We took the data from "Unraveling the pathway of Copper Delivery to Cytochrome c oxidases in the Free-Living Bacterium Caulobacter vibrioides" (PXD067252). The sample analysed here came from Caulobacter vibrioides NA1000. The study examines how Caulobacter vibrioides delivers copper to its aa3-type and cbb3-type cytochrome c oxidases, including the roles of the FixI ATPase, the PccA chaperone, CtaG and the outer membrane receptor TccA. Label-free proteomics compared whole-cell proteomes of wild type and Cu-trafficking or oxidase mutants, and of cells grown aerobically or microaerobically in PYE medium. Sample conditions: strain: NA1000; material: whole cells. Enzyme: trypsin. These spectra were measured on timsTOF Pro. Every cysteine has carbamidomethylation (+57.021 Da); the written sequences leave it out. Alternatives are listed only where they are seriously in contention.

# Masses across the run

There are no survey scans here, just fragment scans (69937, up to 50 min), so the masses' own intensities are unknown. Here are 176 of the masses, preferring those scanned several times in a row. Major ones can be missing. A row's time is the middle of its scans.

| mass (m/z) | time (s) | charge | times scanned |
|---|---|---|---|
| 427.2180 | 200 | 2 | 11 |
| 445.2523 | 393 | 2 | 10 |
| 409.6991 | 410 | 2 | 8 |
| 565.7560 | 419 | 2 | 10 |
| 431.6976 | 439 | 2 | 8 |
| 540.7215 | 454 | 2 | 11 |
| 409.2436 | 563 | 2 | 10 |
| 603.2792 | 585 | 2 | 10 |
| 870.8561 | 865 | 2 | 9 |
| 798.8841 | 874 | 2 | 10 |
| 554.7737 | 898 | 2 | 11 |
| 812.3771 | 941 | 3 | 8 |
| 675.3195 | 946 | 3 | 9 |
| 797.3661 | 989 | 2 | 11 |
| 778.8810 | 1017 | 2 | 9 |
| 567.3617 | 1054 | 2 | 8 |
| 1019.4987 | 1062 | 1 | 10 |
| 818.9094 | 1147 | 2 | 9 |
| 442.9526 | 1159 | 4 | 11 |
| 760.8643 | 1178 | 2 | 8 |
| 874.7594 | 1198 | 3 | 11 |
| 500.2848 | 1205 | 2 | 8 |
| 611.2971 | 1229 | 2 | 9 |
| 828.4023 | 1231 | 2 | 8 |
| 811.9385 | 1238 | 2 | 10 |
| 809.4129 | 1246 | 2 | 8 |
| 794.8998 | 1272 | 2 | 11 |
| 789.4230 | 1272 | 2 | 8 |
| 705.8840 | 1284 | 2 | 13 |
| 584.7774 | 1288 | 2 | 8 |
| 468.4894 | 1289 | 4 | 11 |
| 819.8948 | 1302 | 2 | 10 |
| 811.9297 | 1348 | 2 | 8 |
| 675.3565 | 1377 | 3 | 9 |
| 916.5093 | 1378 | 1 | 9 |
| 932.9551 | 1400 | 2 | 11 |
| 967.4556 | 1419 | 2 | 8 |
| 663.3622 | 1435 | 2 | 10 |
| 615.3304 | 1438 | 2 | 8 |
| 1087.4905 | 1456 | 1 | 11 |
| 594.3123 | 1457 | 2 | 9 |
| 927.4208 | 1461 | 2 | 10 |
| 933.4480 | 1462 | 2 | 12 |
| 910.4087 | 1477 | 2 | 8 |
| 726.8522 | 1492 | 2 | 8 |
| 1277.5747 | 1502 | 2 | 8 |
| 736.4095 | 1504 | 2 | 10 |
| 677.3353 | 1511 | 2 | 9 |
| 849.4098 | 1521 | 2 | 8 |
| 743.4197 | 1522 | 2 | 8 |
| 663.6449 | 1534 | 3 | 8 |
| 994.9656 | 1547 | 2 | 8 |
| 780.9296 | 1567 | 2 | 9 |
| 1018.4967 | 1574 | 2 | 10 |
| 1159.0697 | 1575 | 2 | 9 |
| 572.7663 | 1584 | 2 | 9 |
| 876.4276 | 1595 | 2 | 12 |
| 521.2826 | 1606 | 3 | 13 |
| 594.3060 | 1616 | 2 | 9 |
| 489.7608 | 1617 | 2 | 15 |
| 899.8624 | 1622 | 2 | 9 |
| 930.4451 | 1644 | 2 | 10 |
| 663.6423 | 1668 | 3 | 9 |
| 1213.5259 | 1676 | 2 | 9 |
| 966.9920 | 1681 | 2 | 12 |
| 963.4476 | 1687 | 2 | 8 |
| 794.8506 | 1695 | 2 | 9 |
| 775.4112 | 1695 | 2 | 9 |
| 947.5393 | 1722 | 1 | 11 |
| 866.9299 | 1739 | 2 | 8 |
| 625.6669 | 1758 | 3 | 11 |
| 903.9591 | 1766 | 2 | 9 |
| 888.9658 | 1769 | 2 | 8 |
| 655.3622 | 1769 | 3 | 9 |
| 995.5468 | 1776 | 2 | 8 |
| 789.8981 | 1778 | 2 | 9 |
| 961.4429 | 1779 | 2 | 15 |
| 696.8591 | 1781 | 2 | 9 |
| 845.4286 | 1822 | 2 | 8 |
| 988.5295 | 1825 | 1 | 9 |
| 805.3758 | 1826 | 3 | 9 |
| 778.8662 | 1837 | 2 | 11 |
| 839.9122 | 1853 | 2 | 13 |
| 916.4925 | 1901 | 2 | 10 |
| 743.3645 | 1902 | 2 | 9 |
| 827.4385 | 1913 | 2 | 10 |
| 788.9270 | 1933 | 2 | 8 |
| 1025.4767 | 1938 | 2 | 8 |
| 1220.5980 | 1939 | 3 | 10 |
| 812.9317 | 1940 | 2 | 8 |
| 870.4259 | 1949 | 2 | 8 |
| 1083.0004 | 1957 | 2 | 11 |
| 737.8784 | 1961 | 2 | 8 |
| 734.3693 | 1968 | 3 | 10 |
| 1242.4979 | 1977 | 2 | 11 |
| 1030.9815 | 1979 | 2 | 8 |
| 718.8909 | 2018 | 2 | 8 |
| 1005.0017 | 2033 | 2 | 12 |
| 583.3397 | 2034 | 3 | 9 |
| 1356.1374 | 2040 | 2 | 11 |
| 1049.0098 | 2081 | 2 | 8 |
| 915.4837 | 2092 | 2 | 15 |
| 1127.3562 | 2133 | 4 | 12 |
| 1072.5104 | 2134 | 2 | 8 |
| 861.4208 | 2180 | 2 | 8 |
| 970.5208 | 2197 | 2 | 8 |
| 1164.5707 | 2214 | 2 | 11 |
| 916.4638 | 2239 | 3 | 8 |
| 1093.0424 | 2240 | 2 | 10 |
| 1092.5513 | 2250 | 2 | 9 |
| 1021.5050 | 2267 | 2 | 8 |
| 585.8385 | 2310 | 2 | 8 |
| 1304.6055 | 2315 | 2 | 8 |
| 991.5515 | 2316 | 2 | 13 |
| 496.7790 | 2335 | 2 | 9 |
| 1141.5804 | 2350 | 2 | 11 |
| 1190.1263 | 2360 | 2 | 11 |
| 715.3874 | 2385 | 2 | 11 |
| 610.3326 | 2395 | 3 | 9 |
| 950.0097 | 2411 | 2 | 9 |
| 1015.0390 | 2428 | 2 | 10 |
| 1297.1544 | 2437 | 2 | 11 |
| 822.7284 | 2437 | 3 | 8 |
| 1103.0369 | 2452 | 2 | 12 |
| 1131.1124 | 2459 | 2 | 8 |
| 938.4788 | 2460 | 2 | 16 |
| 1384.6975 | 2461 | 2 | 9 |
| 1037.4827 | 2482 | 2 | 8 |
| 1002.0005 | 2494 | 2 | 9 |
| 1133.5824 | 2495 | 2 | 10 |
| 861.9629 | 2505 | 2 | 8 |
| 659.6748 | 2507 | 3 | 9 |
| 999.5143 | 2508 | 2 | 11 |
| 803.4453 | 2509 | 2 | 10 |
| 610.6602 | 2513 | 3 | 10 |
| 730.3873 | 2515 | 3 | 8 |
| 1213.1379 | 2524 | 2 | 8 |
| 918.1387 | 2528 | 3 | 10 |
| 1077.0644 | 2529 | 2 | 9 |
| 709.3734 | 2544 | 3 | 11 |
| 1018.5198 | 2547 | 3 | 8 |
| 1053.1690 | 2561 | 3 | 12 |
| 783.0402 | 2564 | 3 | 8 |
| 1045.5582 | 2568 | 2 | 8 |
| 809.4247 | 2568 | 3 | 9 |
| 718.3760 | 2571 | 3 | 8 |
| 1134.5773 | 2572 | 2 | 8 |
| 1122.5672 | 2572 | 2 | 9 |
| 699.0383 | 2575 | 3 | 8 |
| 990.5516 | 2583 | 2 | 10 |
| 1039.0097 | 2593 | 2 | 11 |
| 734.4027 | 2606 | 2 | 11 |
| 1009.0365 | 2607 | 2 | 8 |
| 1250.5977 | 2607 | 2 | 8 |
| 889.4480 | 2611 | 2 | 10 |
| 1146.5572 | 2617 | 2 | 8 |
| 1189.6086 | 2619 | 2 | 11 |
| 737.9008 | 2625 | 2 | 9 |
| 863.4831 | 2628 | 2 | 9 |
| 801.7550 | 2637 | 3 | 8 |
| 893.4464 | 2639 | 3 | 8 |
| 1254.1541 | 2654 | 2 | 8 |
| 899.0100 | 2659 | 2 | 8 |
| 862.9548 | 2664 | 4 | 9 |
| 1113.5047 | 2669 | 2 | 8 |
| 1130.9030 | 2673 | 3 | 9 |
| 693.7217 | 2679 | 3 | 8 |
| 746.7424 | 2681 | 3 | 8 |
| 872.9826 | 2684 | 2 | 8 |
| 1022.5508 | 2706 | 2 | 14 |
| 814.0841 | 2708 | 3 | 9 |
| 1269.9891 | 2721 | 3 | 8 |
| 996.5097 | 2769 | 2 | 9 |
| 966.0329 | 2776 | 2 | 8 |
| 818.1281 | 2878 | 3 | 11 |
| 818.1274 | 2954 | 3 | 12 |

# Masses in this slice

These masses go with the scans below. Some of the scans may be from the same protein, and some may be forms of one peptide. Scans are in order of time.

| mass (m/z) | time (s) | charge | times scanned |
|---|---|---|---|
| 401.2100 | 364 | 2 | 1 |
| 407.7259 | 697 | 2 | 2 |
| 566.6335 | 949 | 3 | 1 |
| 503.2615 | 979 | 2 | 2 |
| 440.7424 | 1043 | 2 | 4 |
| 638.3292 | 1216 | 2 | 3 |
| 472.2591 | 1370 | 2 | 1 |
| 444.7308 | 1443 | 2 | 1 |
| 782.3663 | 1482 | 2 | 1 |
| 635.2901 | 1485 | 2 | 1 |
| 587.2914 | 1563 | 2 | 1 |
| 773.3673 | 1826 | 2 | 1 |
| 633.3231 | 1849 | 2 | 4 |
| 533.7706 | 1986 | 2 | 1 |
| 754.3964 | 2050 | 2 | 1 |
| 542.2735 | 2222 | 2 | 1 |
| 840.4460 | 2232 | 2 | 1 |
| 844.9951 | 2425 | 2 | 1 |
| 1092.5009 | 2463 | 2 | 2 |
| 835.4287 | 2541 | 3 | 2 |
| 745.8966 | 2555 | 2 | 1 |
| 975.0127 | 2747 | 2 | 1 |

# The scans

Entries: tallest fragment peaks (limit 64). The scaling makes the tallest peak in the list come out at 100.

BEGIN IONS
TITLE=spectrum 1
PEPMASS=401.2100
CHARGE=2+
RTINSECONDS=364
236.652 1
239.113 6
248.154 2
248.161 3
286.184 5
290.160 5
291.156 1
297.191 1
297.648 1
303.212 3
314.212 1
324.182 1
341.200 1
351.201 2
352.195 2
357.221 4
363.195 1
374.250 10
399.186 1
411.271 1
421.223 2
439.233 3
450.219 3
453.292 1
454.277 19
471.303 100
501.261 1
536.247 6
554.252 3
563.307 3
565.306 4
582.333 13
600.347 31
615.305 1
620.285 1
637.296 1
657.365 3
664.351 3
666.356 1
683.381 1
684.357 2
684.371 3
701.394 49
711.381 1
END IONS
Explained peaks:
- y2, 248.161
- y3, 363.195
- y4, 450.219
- y5, 563.307
- y6, 664.351
- b2, 239.113
- b3, 352.195
- b4, 439.233
- b5, 554.252
- b4-H2O, 421.223
- b5-H2O, 536.247
- b6-H2O, 637.296
Proposed sequence: HTLSDTK (prob. 90%)
Protein: M28 Zn-Peptidase (CCNA_00933, A0A0H3C4Z2)
Further peaks fit a co-eluting peptide: VTEPAKR, 2+, precursor 400.74. Ions: y2 303.212, y3 374.250, y4 471.303, y5 600.347, y6 701.394

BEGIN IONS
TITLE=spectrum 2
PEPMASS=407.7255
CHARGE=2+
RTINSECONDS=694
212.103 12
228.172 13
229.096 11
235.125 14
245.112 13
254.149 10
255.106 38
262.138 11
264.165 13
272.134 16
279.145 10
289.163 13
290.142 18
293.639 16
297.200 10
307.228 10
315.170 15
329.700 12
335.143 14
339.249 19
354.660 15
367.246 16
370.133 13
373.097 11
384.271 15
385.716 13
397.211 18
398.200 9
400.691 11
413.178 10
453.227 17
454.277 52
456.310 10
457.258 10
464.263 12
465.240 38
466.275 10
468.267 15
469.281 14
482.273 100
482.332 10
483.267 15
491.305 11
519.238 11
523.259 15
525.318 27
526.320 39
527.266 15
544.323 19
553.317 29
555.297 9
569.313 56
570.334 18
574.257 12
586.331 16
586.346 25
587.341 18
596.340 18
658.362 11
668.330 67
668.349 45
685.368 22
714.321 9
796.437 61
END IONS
Explained peaks:
- y2, 262.138
- b2, 272.134
- b4, 482.273
- b5, 553.317
- b6, 668.330
- y2-NH3, 245.112
- y3-H2O, 315.170
- b2-NH3, 255.106
- b4-H2O, 464.263
- b4-NH3, 465.240
- a4, 454.277
- int. RPL, 367.246
Proposed sequence: DRPLADK (prob. 90%)
Protein: D-aminoacylase (CCNA_03573, A0A0H3CDF8)

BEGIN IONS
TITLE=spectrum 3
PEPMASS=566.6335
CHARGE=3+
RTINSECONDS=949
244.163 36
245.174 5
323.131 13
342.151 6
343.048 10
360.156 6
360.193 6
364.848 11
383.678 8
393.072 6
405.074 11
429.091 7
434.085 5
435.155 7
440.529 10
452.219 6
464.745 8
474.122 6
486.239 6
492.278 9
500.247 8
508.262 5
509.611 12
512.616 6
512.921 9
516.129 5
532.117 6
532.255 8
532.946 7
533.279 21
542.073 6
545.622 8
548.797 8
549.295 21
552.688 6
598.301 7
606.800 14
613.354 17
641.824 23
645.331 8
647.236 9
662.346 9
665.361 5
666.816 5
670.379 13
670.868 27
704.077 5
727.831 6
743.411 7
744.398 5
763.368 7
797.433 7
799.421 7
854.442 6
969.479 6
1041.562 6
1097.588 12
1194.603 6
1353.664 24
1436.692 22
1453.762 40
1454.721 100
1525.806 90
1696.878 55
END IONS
Explained peaks: none made
Proposed sequence: no confident match

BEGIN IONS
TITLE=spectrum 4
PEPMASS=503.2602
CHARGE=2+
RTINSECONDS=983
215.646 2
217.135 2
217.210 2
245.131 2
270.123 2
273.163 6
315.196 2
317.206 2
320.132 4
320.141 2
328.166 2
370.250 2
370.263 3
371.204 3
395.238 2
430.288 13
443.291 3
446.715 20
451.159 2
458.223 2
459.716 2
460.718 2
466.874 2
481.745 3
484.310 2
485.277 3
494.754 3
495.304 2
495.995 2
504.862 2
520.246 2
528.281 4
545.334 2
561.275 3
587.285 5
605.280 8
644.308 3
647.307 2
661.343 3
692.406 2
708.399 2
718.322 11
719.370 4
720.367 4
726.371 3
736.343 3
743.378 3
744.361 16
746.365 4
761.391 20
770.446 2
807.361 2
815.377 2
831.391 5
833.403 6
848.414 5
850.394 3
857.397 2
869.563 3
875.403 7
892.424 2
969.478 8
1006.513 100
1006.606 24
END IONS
Explained peaks:
- y3, 430.288
- y4++, 273.163
- y6, 761.391
- y7, 892.424
- y7++, 446.715
- b2, 245.131
- b7, 831.391
- y4-NH3, 528.281
- y6-H2O, 743.378
- y6-NH3, 744.361
- y7-NH3, 875.403
- b3-H2O, 328.166
- a2, 217.135
- prec-NH3++, 494.754
- int. DVR, 371.204
Proposed sequence: IMTDDVRR (prob. 99%)
Protein: Ferritin-like superfamily protein (CCNA_03593, A0A0H3CDI1)

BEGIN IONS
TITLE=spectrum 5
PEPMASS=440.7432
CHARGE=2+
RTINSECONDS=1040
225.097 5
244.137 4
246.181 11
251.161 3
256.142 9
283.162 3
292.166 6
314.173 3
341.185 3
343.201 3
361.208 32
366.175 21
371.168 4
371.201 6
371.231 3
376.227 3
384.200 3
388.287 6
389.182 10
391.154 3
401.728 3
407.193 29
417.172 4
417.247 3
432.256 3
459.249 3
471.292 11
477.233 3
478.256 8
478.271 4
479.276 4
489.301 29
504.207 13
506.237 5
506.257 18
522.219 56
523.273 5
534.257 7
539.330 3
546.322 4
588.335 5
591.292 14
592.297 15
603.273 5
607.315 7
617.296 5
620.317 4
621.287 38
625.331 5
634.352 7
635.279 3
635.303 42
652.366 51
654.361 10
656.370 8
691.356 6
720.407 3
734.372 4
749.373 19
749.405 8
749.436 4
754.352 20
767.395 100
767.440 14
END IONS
Explained peaks:
- y2, 246.181
- y3, 361.208
- y4, 489.301
- y5, 652.366
- y6, 767.395
- y6++, 384.200
- b5, 635.303
- b6, 734.372
- y3-H2O, 343.201
- y4-H2O, 471.292
- y5-H2O, 634.352
- b5-H2O, 617.296
- int. YK, 292.166
- int. DYK, 407.193
- int. YKDV, 506.257
- int. DYKD, 522.219
Proposed sequence: IDYKDVK (prob. 99%)
Protein: Small ribosomal subunit protein bS18 (rpsR, B8GVN5)

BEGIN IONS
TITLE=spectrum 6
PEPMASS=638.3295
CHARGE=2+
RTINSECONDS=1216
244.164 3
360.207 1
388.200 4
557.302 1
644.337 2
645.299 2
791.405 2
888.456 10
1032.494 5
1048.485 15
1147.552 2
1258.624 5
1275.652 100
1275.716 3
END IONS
Explained peaks:
- y2, 244.164
- y6, 557.302
- y7, 644.337
- y8, 791.405
- y9, 888.456
- y10, 1048.485
- y11, 1147.552
- b3, 388.200
- b10, 1032.494
- a3, 360.207
- prec, 1275.652
Proposed sequence: KVCPFSGANAPK (prob. 99%)
Protein: Small ribosomal subunit protein bS18 (rpsR, B8GVN5)

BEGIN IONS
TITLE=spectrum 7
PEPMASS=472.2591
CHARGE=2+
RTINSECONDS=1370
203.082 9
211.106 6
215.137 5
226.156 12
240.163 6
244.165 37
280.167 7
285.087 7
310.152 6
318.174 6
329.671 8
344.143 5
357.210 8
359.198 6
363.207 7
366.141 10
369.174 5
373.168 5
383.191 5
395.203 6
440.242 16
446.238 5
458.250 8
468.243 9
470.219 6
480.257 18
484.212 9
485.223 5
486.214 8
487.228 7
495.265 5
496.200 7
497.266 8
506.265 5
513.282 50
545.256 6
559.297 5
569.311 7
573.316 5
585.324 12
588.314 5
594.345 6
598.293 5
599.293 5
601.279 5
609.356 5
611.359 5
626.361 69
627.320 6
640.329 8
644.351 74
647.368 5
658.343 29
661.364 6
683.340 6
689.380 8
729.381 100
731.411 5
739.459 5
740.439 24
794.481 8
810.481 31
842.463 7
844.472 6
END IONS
Explained peaks:
- y2, 244.165
- y3, 359.198
- y6, 658.343
- y6++, 329.671
- y7, 729.381
- y8, 842.463
- b2, 215.137
- b4, 357.210
- b6, 585.324
- y2-H2O, 226.156
- y4-H2O, 440.242
- y6-H2O, 640.329
- b5-H2O, 468.243
- int. EVD, 344.143
Proposed sequence: TLAAEVDPK (prob. 99%)
Protein: M28 Zn-Peptidase (CCNA_00933, A0A0H3C4Z2)

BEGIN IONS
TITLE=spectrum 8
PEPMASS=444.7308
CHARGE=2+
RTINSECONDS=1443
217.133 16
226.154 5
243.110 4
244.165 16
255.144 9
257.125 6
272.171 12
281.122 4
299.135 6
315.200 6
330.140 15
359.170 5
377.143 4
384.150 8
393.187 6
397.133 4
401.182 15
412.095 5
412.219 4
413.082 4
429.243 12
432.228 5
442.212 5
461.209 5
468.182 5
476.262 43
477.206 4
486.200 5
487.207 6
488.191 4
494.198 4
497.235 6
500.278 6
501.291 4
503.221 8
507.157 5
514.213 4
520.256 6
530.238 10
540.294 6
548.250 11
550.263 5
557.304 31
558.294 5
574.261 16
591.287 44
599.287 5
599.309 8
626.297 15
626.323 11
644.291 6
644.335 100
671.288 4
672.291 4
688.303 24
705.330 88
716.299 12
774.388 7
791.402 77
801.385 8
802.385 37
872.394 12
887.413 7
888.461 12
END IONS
Compared with scan 6, this peptide measures about 387.20 Da lighter. Shared peaks include that scan's y2, y6, y7 and y8.
Explained peaks:
- y2, 244.165
- y3, 315.200
- y4, 429.243
- y5, 500.278
- y6, 557.304
- y7, 644.335
- y8, 791.402
- b6, 574.261
- y2-H2O, 226.154
- y4-NH3, 412.219
- y7-H2O, 626.323
- b5-H2O, 442.212
- a2, 217.133
- int. GAN, 243.110
- int. ANA, 257.125
- int. SGAN, 330.140
Proposed sequence: PFSGANAPK (prob. 99%)
Protein: Small ribosomal subunit protein bS18 (rpsR, B8GVN5)

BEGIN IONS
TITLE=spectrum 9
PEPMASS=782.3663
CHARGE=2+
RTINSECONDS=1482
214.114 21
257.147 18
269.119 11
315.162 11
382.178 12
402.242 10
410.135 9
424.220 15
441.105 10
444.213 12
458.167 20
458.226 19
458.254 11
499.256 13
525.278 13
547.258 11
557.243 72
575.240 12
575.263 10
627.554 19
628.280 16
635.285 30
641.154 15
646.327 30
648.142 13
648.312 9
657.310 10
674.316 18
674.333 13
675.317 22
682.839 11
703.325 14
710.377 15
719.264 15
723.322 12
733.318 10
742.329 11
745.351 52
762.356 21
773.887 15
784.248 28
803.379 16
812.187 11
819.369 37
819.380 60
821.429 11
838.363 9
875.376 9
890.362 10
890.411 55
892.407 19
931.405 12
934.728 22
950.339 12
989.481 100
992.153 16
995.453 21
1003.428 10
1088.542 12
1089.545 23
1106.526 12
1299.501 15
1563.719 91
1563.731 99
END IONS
Explained peaks:
- y3, 402.242
- y6, 762.356
- y7, 819.380
- y8, 890.411
- y9, 989.481
- y10, 1088.542
- b6, 575.240
- b7, 674.316
- b8, 745.351
- b10, 931.405
- y13-H2O++, 657.310
- b5-H2O, 458.167
- b6-H2O, 557.243
- prec, 1563.719
Proposed sequence: MTEGGVVAGEACVQR (prob. 99%)
Protein: VOC domain-containing protein (CC_0298, Q9ABD1)

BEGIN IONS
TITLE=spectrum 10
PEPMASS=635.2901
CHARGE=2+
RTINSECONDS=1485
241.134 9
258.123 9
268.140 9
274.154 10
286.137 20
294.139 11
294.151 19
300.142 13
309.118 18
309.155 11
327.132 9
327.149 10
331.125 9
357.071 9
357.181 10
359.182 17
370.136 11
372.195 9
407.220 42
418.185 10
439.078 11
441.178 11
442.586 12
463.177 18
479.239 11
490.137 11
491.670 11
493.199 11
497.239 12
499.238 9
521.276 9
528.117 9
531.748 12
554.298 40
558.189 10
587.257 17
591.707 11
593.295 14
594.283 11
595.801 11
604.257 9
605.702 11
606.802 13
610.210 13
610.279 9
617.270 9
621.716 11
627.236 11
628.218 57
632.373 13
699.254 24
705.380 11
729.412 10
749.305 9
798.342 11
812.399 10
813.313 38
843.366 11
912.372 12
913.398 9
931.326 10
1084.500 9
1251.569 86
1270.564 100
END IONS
Explained peaks:
- y2, 294.151
- y4, 554.298
- y9++, 499.238
- y10, 1084.500
- y6-CH4SO, 632.373
- b4-NH3, 327.132
- b5-H2O, 441.178
- b7-H2O, 627.236
- b7-NH3, 628.218
- b8-NH3, 699.254
Proposed sequence: QGSADDAAFIM(ox)K (prob. 90%)
Protein: NAD(P) transhydrogenase subunit beta (CCNA_03412, A0A0H3CEU9)

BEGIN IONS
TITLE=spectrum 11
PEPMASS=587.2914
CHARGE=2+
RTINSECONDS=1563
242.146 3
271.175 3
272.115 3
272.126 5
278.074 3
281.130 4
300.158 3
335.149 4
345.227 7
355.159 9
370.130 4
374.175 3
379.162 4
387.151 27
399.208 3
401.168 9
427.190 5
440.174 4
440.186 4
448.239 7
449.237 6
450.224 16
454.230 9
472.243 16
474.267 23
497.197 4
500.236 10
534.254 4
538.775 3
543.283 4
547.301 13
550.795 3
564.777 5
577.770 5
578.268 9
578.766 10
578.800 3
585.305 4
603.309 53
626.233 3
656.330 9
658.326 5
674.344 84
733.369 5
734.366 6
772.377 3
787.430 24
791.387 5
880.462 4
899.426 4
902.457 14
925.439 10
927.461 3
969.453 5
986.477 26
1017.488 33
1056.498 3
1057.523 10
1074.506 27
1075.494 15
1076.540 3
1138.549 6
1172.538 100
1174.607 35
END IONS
Explained peaks:
- y3, 345.227
- y4, 474.267
- y5, 603.309
- y6, 674.344
- y7, 787.430
- y8, 902.457
- y9, 1017.488
- y10, 1074.506
- b3, 272.126
- b4, 387.151
- b5, 500.236
- y2-NH3, 271.175
- y5-H2O, 585.305
- y6-H2O, 656.330
- y10-H2O, 1056.498
- a5, 472.243
- int. GDDI, 401.168
Proposed sequence: VGDDIAEEGIR (prob. 99%)
Protein: Ferritin-like superfamily protein (CCNA_03593, A0A0H3CDI1)

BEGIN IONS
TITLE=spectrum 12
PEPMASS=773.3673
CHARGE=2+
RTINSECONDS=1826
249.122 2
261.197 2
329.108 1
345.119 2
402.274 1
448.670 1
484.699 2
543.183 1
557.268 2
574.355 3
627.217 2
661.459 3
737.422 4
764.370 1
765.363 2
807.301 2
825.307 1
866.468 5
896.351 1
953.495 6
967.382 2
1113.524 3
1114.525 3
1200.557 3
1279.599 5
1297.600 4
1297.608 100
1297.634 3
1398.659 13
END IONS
Explained peaks:
- y4, 402.274
- y6, 574.355
- y7, 737.422
- y8, 866.468
- y9, 953.495
- y10, 1113.524
- y10++, 557.268
- y11, 1200.557
- y12, 1297.608
- y13, 1398.659
- b2, 249.122
- y12-H2O, 1279.599
- prec-H2O++, 764.370
- y10 13C, 1114.525
Proposed sequence: FTPSCSEYTAAALK (prob. 99%)
Protein: Putative membrane protein insertion efficiency factor (CCNA_00495, B8GZS6)

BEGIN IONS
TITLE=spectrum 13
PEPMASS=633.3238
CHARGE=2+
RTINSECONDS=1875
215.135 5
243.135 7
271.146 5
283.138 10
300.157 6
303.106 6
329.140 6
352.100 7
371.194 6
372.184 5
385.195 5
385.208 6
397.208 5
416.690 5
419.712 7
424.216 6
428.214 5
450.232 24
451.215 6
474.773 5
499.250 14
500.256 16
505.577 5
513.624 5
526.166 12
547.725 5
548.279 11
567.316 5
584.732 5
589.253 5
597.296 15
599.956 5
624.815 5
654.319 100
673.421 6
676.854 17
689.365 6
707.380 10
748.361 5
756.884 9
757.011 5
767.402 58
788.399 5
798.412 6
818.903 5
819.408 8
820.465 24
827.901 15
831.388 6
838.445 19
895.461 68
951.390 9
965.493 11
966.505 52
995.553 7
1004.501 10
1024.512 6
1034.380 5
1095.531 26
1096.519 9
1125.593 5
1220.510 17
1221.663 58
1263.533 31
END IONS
Explained peaks:
- y4, 450.232
- y5, 597.296
- y6, 654.319
- y7, 767.402
- y8, 838.445
- y9, 895.461
- y10, 966.505
- y11, 1095.531
- y11++, 548.279
- b3, 300.157
- b4, 371.194
- b5, 428.214
- b6, 499.250
- b11, 1004.501
- b9-H2O, 798.412
- prec-NH3++, 624.815
Proposed sequence: AVEAGALGFSTSR (prob. 90%)
Protein: D-aminoacylase (CCNA_03573, A0A0H3CDF8)

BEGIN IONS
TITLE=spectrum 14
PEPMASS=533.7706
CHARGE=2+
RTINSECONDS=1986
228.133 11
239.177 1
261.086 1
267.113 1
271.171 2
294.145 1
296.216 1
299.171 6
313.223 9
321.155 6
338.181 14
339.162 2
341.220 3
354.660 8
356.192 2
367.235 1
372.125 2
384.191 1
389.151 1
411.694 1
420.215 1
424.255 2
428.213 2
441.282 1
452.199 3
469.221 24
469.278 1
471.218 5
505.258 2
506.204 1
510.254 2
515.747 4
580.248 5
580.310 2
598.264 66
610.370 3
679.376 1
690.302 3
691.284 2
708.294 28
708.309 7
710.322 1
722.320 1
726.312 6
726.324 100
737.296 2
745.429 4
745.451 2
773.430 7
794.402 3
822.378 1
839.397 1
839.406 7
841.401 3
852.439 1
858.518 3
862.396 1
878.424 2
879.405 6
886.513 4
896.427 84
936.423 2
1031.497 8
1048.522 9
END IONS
Explained peaks:
- y2, 338.181
- y3, 469.221
- y4, 598.264
- y5, 726.324
- y6, 839.406
- y7, 896.427
- y8++, 505.258
- b3, 228.133
- b4, 341.220
- b5, 469.278
- y2-NH3, 321.155
- y3-NH3, 452.199
- y4-H2O, 580.248
- y5-H2O, 708.309
- y5-H2O++, 354.660
- y6-NH3, 822.378
- y6-NH3++, 411.694
- y7-H2O, 878.424
- y7-NH3, 879.405
- b6-H2O, 580.310
- a4, 313.223
- a5, 441.282
- int. GLQ, 299.171
- int. QEM, 389.151
- int. GLQE, 428.213
Proposed sequence: GLGLQEMYR (prob. 99%)
Protein: Lactoylglutathione lyase (CCNA_01375, A0A0H3C7Y0)

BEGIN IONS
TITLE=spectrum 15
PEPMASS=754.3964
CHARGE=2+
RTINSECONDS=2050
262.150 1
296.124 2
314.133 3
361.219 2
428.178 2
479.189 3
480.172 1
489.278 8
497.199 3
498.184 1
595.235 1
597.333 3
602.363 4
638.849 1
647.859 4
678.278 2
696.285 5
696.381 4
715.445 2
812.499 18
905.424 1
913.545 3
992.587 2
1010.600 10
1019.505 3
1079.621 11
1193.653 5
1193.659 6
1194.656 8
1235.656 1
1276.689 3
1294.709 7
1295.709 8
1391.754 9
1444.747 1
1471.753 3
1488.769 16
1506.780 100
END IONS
Explained peaks:
- y5, 489.278
- y6, 602.363
- b11, 1019.505
Proposed sequence: AEAAGPSQPPLTARAA (prob. 60%); or something else (prob. 40%)
Protein: Uncharacterized protein (CCNA_02784, A0A0H3C9Z5), if the peptide is right

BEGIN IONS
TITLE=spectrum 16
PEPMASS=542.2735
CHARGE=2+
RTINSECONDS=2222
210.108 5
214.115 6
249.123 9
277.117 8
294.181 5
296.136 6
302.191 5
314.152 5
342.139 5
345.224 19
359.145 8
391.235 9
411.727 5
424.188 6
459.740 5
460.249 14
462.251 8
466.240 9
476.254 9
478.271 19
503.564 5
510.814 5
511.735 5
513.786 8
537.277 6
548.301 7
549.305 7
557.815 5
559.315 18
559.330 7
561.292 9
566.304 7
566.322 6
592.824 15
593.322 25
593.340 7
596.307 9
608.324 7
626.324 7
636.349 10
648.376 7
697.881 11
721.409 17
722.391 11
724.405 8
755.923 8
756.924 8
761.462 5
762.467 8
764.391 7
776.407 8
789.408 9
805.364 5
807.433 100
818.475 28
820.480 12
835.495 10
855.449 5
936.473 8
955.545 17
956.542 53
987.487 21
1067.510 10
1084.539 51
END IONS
Explained peaks:
- y3, 345.224
- y4, 460.249
- y5, 559.315
- y7, 807.433
- y8, 936.473
- b2, 277.117
- y8-H2O++, 459.740
- a2, 249.123
Proposed sequence: FETFVDGLR (prob. 90%)
Protein: Shikimate dehydrogenase (NADP(+)) (aroE, B8GWW0)

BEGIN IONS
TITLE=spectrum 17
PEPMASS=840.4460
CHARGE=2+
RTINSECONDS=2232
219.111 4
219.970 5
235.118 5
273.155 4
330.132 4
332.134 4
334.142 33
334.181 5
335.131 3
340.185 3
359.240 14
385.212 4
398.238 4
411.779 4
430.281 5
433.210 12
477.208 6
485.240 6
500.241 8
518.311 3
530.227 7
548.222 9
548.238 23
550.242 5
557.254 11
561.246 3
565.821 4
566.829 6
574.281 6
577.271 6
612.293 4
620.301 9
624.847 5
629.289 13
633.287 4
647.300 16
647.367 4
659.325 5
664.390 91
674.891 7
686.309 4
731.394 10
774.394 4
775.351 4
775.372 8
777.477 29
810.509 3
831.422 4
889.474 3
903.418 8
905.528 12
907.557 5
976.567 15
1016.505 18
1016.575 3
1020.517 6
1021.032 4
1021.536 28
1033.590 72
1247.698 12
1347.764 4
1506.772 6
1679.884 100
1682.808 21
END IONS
Explained peaks:
- y3, 359.240
- y4, 430.281
- y6, 664.390
- y7, 777.477
- y8, 905.528
- y9, 976.567
- y10, 1033.590
- y11++, 566.829
- y12, 1247.698
- y14++, 731.394
- b2, 219.111
- b3, 334.142
- b4, 433.210
- b5, 548.238
- b6, 647.300
- b8, 775.372
- b9, 903.418
- b10, 1016.505
- y6-NH3, 647.367
- y10-NH3, 1016.575
- b5-H2O, 530.227
- b6-H2O, 629.289
- b7-H2O, 686.309
- prec, 1679.884
- int. PH, 235.118
- int. DVD, 330.132
Proposed sequence: AFDVDVGAQLPHAALR (prob. 99%)
Protein: D-aminoacylase (CCNA_03573, A0A0H3CDF8)

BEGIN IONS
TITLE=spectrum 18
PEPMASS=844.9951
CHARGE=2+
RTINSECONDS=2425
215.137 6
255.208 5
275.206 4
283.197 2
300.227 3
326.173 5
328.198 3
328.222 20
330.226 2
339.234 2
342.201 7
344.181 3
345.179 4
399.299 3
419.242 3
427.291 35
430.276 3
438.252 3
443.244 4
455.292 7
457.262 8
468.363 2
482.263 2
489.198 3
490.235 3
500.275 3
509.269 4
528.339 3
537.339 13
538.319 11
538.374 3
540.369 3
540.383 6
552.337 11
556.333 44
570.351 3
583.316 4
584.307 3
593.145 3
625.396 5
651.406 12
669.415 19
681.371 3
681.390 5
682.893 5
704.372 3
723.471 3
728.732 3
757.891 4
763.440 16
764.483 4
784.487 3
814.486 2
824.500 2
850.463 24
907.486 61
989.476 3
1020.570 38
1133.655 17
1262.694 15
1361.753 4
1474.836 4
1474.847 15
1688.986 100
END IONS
Explained peaks:
- y2, 275.206
- y4, 537.339
- y6, 763.440
- y7, 850.463
- y8, 907.486
- y9, 1020.570
- y10, 1133.655
- y11, 1262.694
- y12, 1361.753
- y12++, 681.390
- y13, 1474.847
- b2, 215.137
- b3, 328.222
- b4, 427.291
- b5, 556.333
- b6, 669.415
- b5-H2O, 538.319
- b6-H2O, 651.406
- b7-H2O, 764.483
- a3, 300.227
- a4, 399.299
- a5, 528.339
- prec, 1688.986
- int. PEV, 326.173
- int. LVE, 342.201
Proposed sequence: TLLVEIIGSPEVYKK (prob. 99%)
Protein: Ferritin-like superfamily protein (CCNA_03593, A0A0H3CDI1)

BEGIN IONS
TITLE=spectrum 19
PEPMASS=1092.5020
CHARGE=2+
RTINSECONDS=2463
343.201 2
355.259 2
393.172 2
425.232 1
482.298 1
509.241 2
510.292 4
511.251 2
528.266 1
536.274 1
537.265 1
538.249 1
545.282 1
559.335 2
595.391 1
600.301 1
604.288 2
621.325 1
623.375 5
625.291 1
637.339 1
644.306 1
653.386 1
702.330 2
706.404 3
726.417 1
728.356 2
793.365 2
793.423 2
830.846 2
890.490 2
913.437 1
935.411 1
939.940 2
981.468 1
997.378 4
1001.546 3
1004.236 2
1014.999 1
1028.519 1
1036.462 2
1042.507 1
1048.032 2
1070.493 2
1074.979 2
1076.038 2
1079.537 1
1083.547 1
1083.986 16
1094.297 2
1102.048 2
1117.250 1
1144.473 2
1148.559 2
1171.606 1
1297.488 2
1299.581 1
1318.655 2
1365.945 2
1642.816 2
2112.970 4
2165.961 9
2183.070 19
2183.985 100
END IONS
Explained peaks:
- y5, 509.241
- y9, 997.378
- y11, 1297.488
- y18, 2112.970
- b5, 510.292
- b6, 623.375
- b9, 1001.546
- b7-H2O, 706.404
- a5, 482.298
- prec-NH3++, 1083.986
- prec, 2183.985
Proposed sequence: APLVELTYNWDDEEYGGGR (prob. 90%)
Protein: Lactoylglutathione lyase (CCNA_01375, A0A0H3C7Y0)

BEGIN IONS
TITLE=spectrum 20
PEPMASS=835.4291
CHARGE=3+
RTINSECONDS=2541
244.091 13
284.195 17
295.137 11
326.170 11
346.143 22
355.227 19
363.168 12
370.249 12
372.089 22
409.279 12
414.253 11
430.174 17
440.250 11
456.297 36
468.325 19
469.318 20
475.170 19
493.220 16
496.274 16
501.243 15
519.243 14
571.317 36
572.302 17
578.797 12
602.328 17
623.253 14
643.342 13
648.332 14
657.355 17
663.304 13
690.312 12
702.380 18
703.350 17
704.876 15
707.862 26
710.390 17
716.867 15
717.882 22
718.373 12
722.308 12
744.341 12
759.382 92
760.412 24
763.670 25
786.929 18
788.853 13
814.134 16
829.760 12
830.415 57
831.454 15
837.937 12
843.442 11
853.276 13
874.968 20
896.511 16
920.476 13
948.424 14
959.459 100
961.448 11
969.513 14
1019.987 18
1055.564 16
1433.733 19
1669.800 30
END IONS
Explained peaks:
- y4, 456.297
- y5, 571.317
- y7, 759.382
- y8, 830.415
- y9, 959.459
- b5, 468.325
- b11, 1055.564
- b14++, 716.867
- b16++, 837.937
- b13-H2O++, 643.342
- b14-H2O++, 707.862
- prec-NH3+++, 829.760
- int. GAD, 244.091
- int. VAL, 284.195
Proposed sequence: AVALLTDKGADFTEIEAGMDPALR (prob. 90%)
Protein: Glutaredoxin (CCNA_00872, A0A0H3C4T7)

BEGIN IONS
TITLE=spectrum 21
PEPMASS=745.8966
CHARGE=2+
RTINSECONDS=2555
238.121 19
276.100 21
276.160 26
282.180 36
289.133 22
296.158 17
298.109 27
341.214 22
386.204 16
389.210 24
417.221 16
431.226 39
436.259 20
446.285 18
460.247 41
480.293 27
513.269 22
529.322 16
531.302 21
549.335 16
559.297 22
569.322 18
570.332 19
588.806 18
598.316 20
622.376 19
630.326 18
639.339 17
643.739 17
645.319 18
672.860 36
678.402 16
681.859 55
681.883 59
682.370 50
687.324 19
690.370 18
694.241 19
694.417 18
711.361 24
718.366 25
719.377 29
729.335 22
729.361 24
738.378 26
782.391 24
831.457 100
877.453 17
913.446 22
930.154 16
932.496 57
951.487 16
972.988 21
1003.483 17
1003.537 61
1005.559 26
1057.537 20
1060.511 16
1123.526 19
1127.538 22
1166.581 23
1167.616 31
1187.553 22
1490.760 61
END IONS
Explained peaks:
- y2, 276.160
- y6, 718.366
- y7, 831.457
- y8, 932.496
- y9, 1003.537
- y10, 1166.581
- y12++, 681.859
- b6, 559.297
- y12-H2O++, 672.860
- int. APVY, 431.226
Proposed sequence: GAPVYATLEEALTR (prob. 90%)
Protein: Hydrolase (CCNA_03417, A0A0H3CEV7)

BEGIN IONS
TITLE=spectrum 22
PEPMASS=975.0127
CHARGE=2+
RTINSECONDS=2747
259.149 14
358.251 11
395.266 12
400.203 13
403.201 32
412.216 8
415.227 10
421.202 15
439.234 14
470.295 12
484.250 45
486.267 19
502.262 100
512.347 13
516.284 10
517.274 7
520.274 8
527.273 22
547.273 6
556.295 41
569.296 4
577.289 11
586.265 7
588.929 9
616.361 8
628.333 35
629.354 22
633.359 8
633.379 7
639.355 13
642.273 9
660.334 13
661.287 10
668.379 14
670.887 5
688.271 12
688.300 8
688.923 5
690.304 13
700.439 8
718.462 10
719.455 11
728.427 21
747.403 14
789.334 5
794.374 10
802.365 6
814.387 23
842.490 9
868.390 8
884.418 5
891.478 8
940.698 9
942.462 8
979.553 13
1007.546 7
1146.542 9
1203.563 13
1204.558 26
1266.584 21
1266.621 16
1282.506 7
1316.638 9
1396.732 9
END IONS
Explained peaks:
- y5, 415.227
- y6, 486.267
- y8, 628.333
- y10, 814.387
- y12, 942.462
- y14, 1146.542
- y15, 1203.563
- y16, 1316.638
- b4, 421.202
- b5, 520.274
- b6, 633.359
- b10, 1007.546
- b4-H2O, 403.201
- b5-H2O, 502.262
- b7-H2O, 728.427
- a10, 979.553
Proposed sequence: SFVSVILGGFGADAAAAGPGGK (prob. 90%)
Protein: NAD(P) transhydrogenase subunit beta (CCNA_03412, A0A0H3CEU9)

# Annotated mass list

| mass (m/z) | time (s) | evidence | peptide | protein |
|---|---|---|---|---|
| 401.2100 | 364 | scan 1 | HTLSDTK | M28 Zn-Peptidase (A0A0H3C4Z2) |
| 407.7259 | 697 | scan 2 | DRPLADK | D-aminoacylase (A0A0H3CDF8) |
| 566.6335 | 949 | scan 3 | unknown | - |
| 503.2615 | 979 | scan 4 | IMTDDVRR | Ferritin-like superfamily protein (A0A0H3CDI1) |
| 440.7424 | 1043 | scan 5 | IDYKDVK | rpsR |
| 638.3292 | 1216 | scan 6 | KVCPFSGANAPK | rpsR |
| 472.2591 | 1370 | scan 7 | TLAAEVDPK | M28 Zn-Peptidase (A0A0H3C4Z2) |
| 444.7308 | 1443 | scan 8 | PFSGANAPK | rpsR |
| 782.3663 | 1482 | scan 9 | MTEGGVVAGEACVQR | VOC domain-containing protein (Q9ABD1) |
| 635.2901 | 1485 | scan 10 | QGSADDAAFIM(ox)K | NAD(P) transhydrogenase subunit beta (A0A0H3CEU9) |
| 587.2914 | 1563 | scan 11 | VGDDIAEEGIR | Ferritin-like superfamily protein (A0A0H3CDI1) |
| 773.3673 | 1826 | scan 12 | FTPSCSEYTAAALK | CCNA_00495 |
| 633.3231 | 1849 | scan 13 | AVEAGALGFSTSR | D-aminoacylase (A0A0H3CDF8) |
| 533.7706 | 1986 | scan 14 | GLGLQEMYR | Lactoylglutathione lyase (A0A0H3C7Y0) |
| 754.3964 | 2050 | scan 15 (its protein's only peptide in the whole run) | AEAAGPSQPPLTARAA (uncertain) | Uncharacterized protein (A0A0H3C9Z5), if the peptide is right (rests on one peptide) |
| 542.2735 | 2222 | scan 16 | FETFVDGLR | aroE |
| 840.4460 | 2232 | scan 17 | AFDVDVGAQLPHAALR | D-aminoacylase (A0A0H3CDF8) |
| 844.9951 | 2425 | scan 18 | TLLVEIIGSPEVYKK | Ferritin-like superfamily protein (A0A0H3CDI1) |
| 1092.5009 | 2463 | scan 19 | APLVELTYNWDDEEYGGGR | Lactoylglutathione lyase (A0A0H3C7Y0) |
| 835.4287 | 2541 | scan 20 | AVALLTDKGADFTEIEAGMDPALR | Glutaredoxin (A0A0H3C4T7) |
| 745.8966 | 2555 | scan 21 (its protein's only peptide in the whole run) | GAPVYATLEEALTR | Hydrolase (A0A0H3CEV7) (rests on one peptide) |
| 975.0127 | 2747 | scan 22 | SFVSVILGGFGADAAAAGPGGK | NAD(P) transhydrogenase subunit beta (A0A0H3CEU9) |

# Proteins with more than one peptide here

- Scans 1 and 7: 2 peptides of M28 Zn-Peptidase (CCNA_00933, A0A0H3C4Z2). These scans cover residues 40-48 and 64-70 of its 468 residues.
- Scans 2, 13 and 17: 3 peptides of D-aminoacylase (CCNA_03573, A0A0H3CDF8). These scans cover residues 145-160, 189-201 and 329-335 of its 581 residues.
- Scans 4, 11 and 18: 3 peptides of Ferritin-like superfamily protein (CCNA_03593, A0A0H3CDI1). These scans cover residues 169-183, 290-297 and 345-355 of its 375 residues.
- Scans 5, 6 and 8: 3 peptides of Small ribosomal subunit protein bS18 (rpsR, B8GVN5). These scans cover residues 28-46 of its 92 residues.
- Scans 10 and 22: 2 peptides of NAD(P) transhydrogenase subunit beta (CCNA_03412, A0A0H3CEU9). These scans cover residues 274-295 and 303-314 of its 472 residues.
- Scans 14 and 19: 2 peptides of Lactoylglutathione lyase (CCNA_01375, A0A0H3C7Y0). These scans cover residues 23-31 and 58-76 of its 145 residues.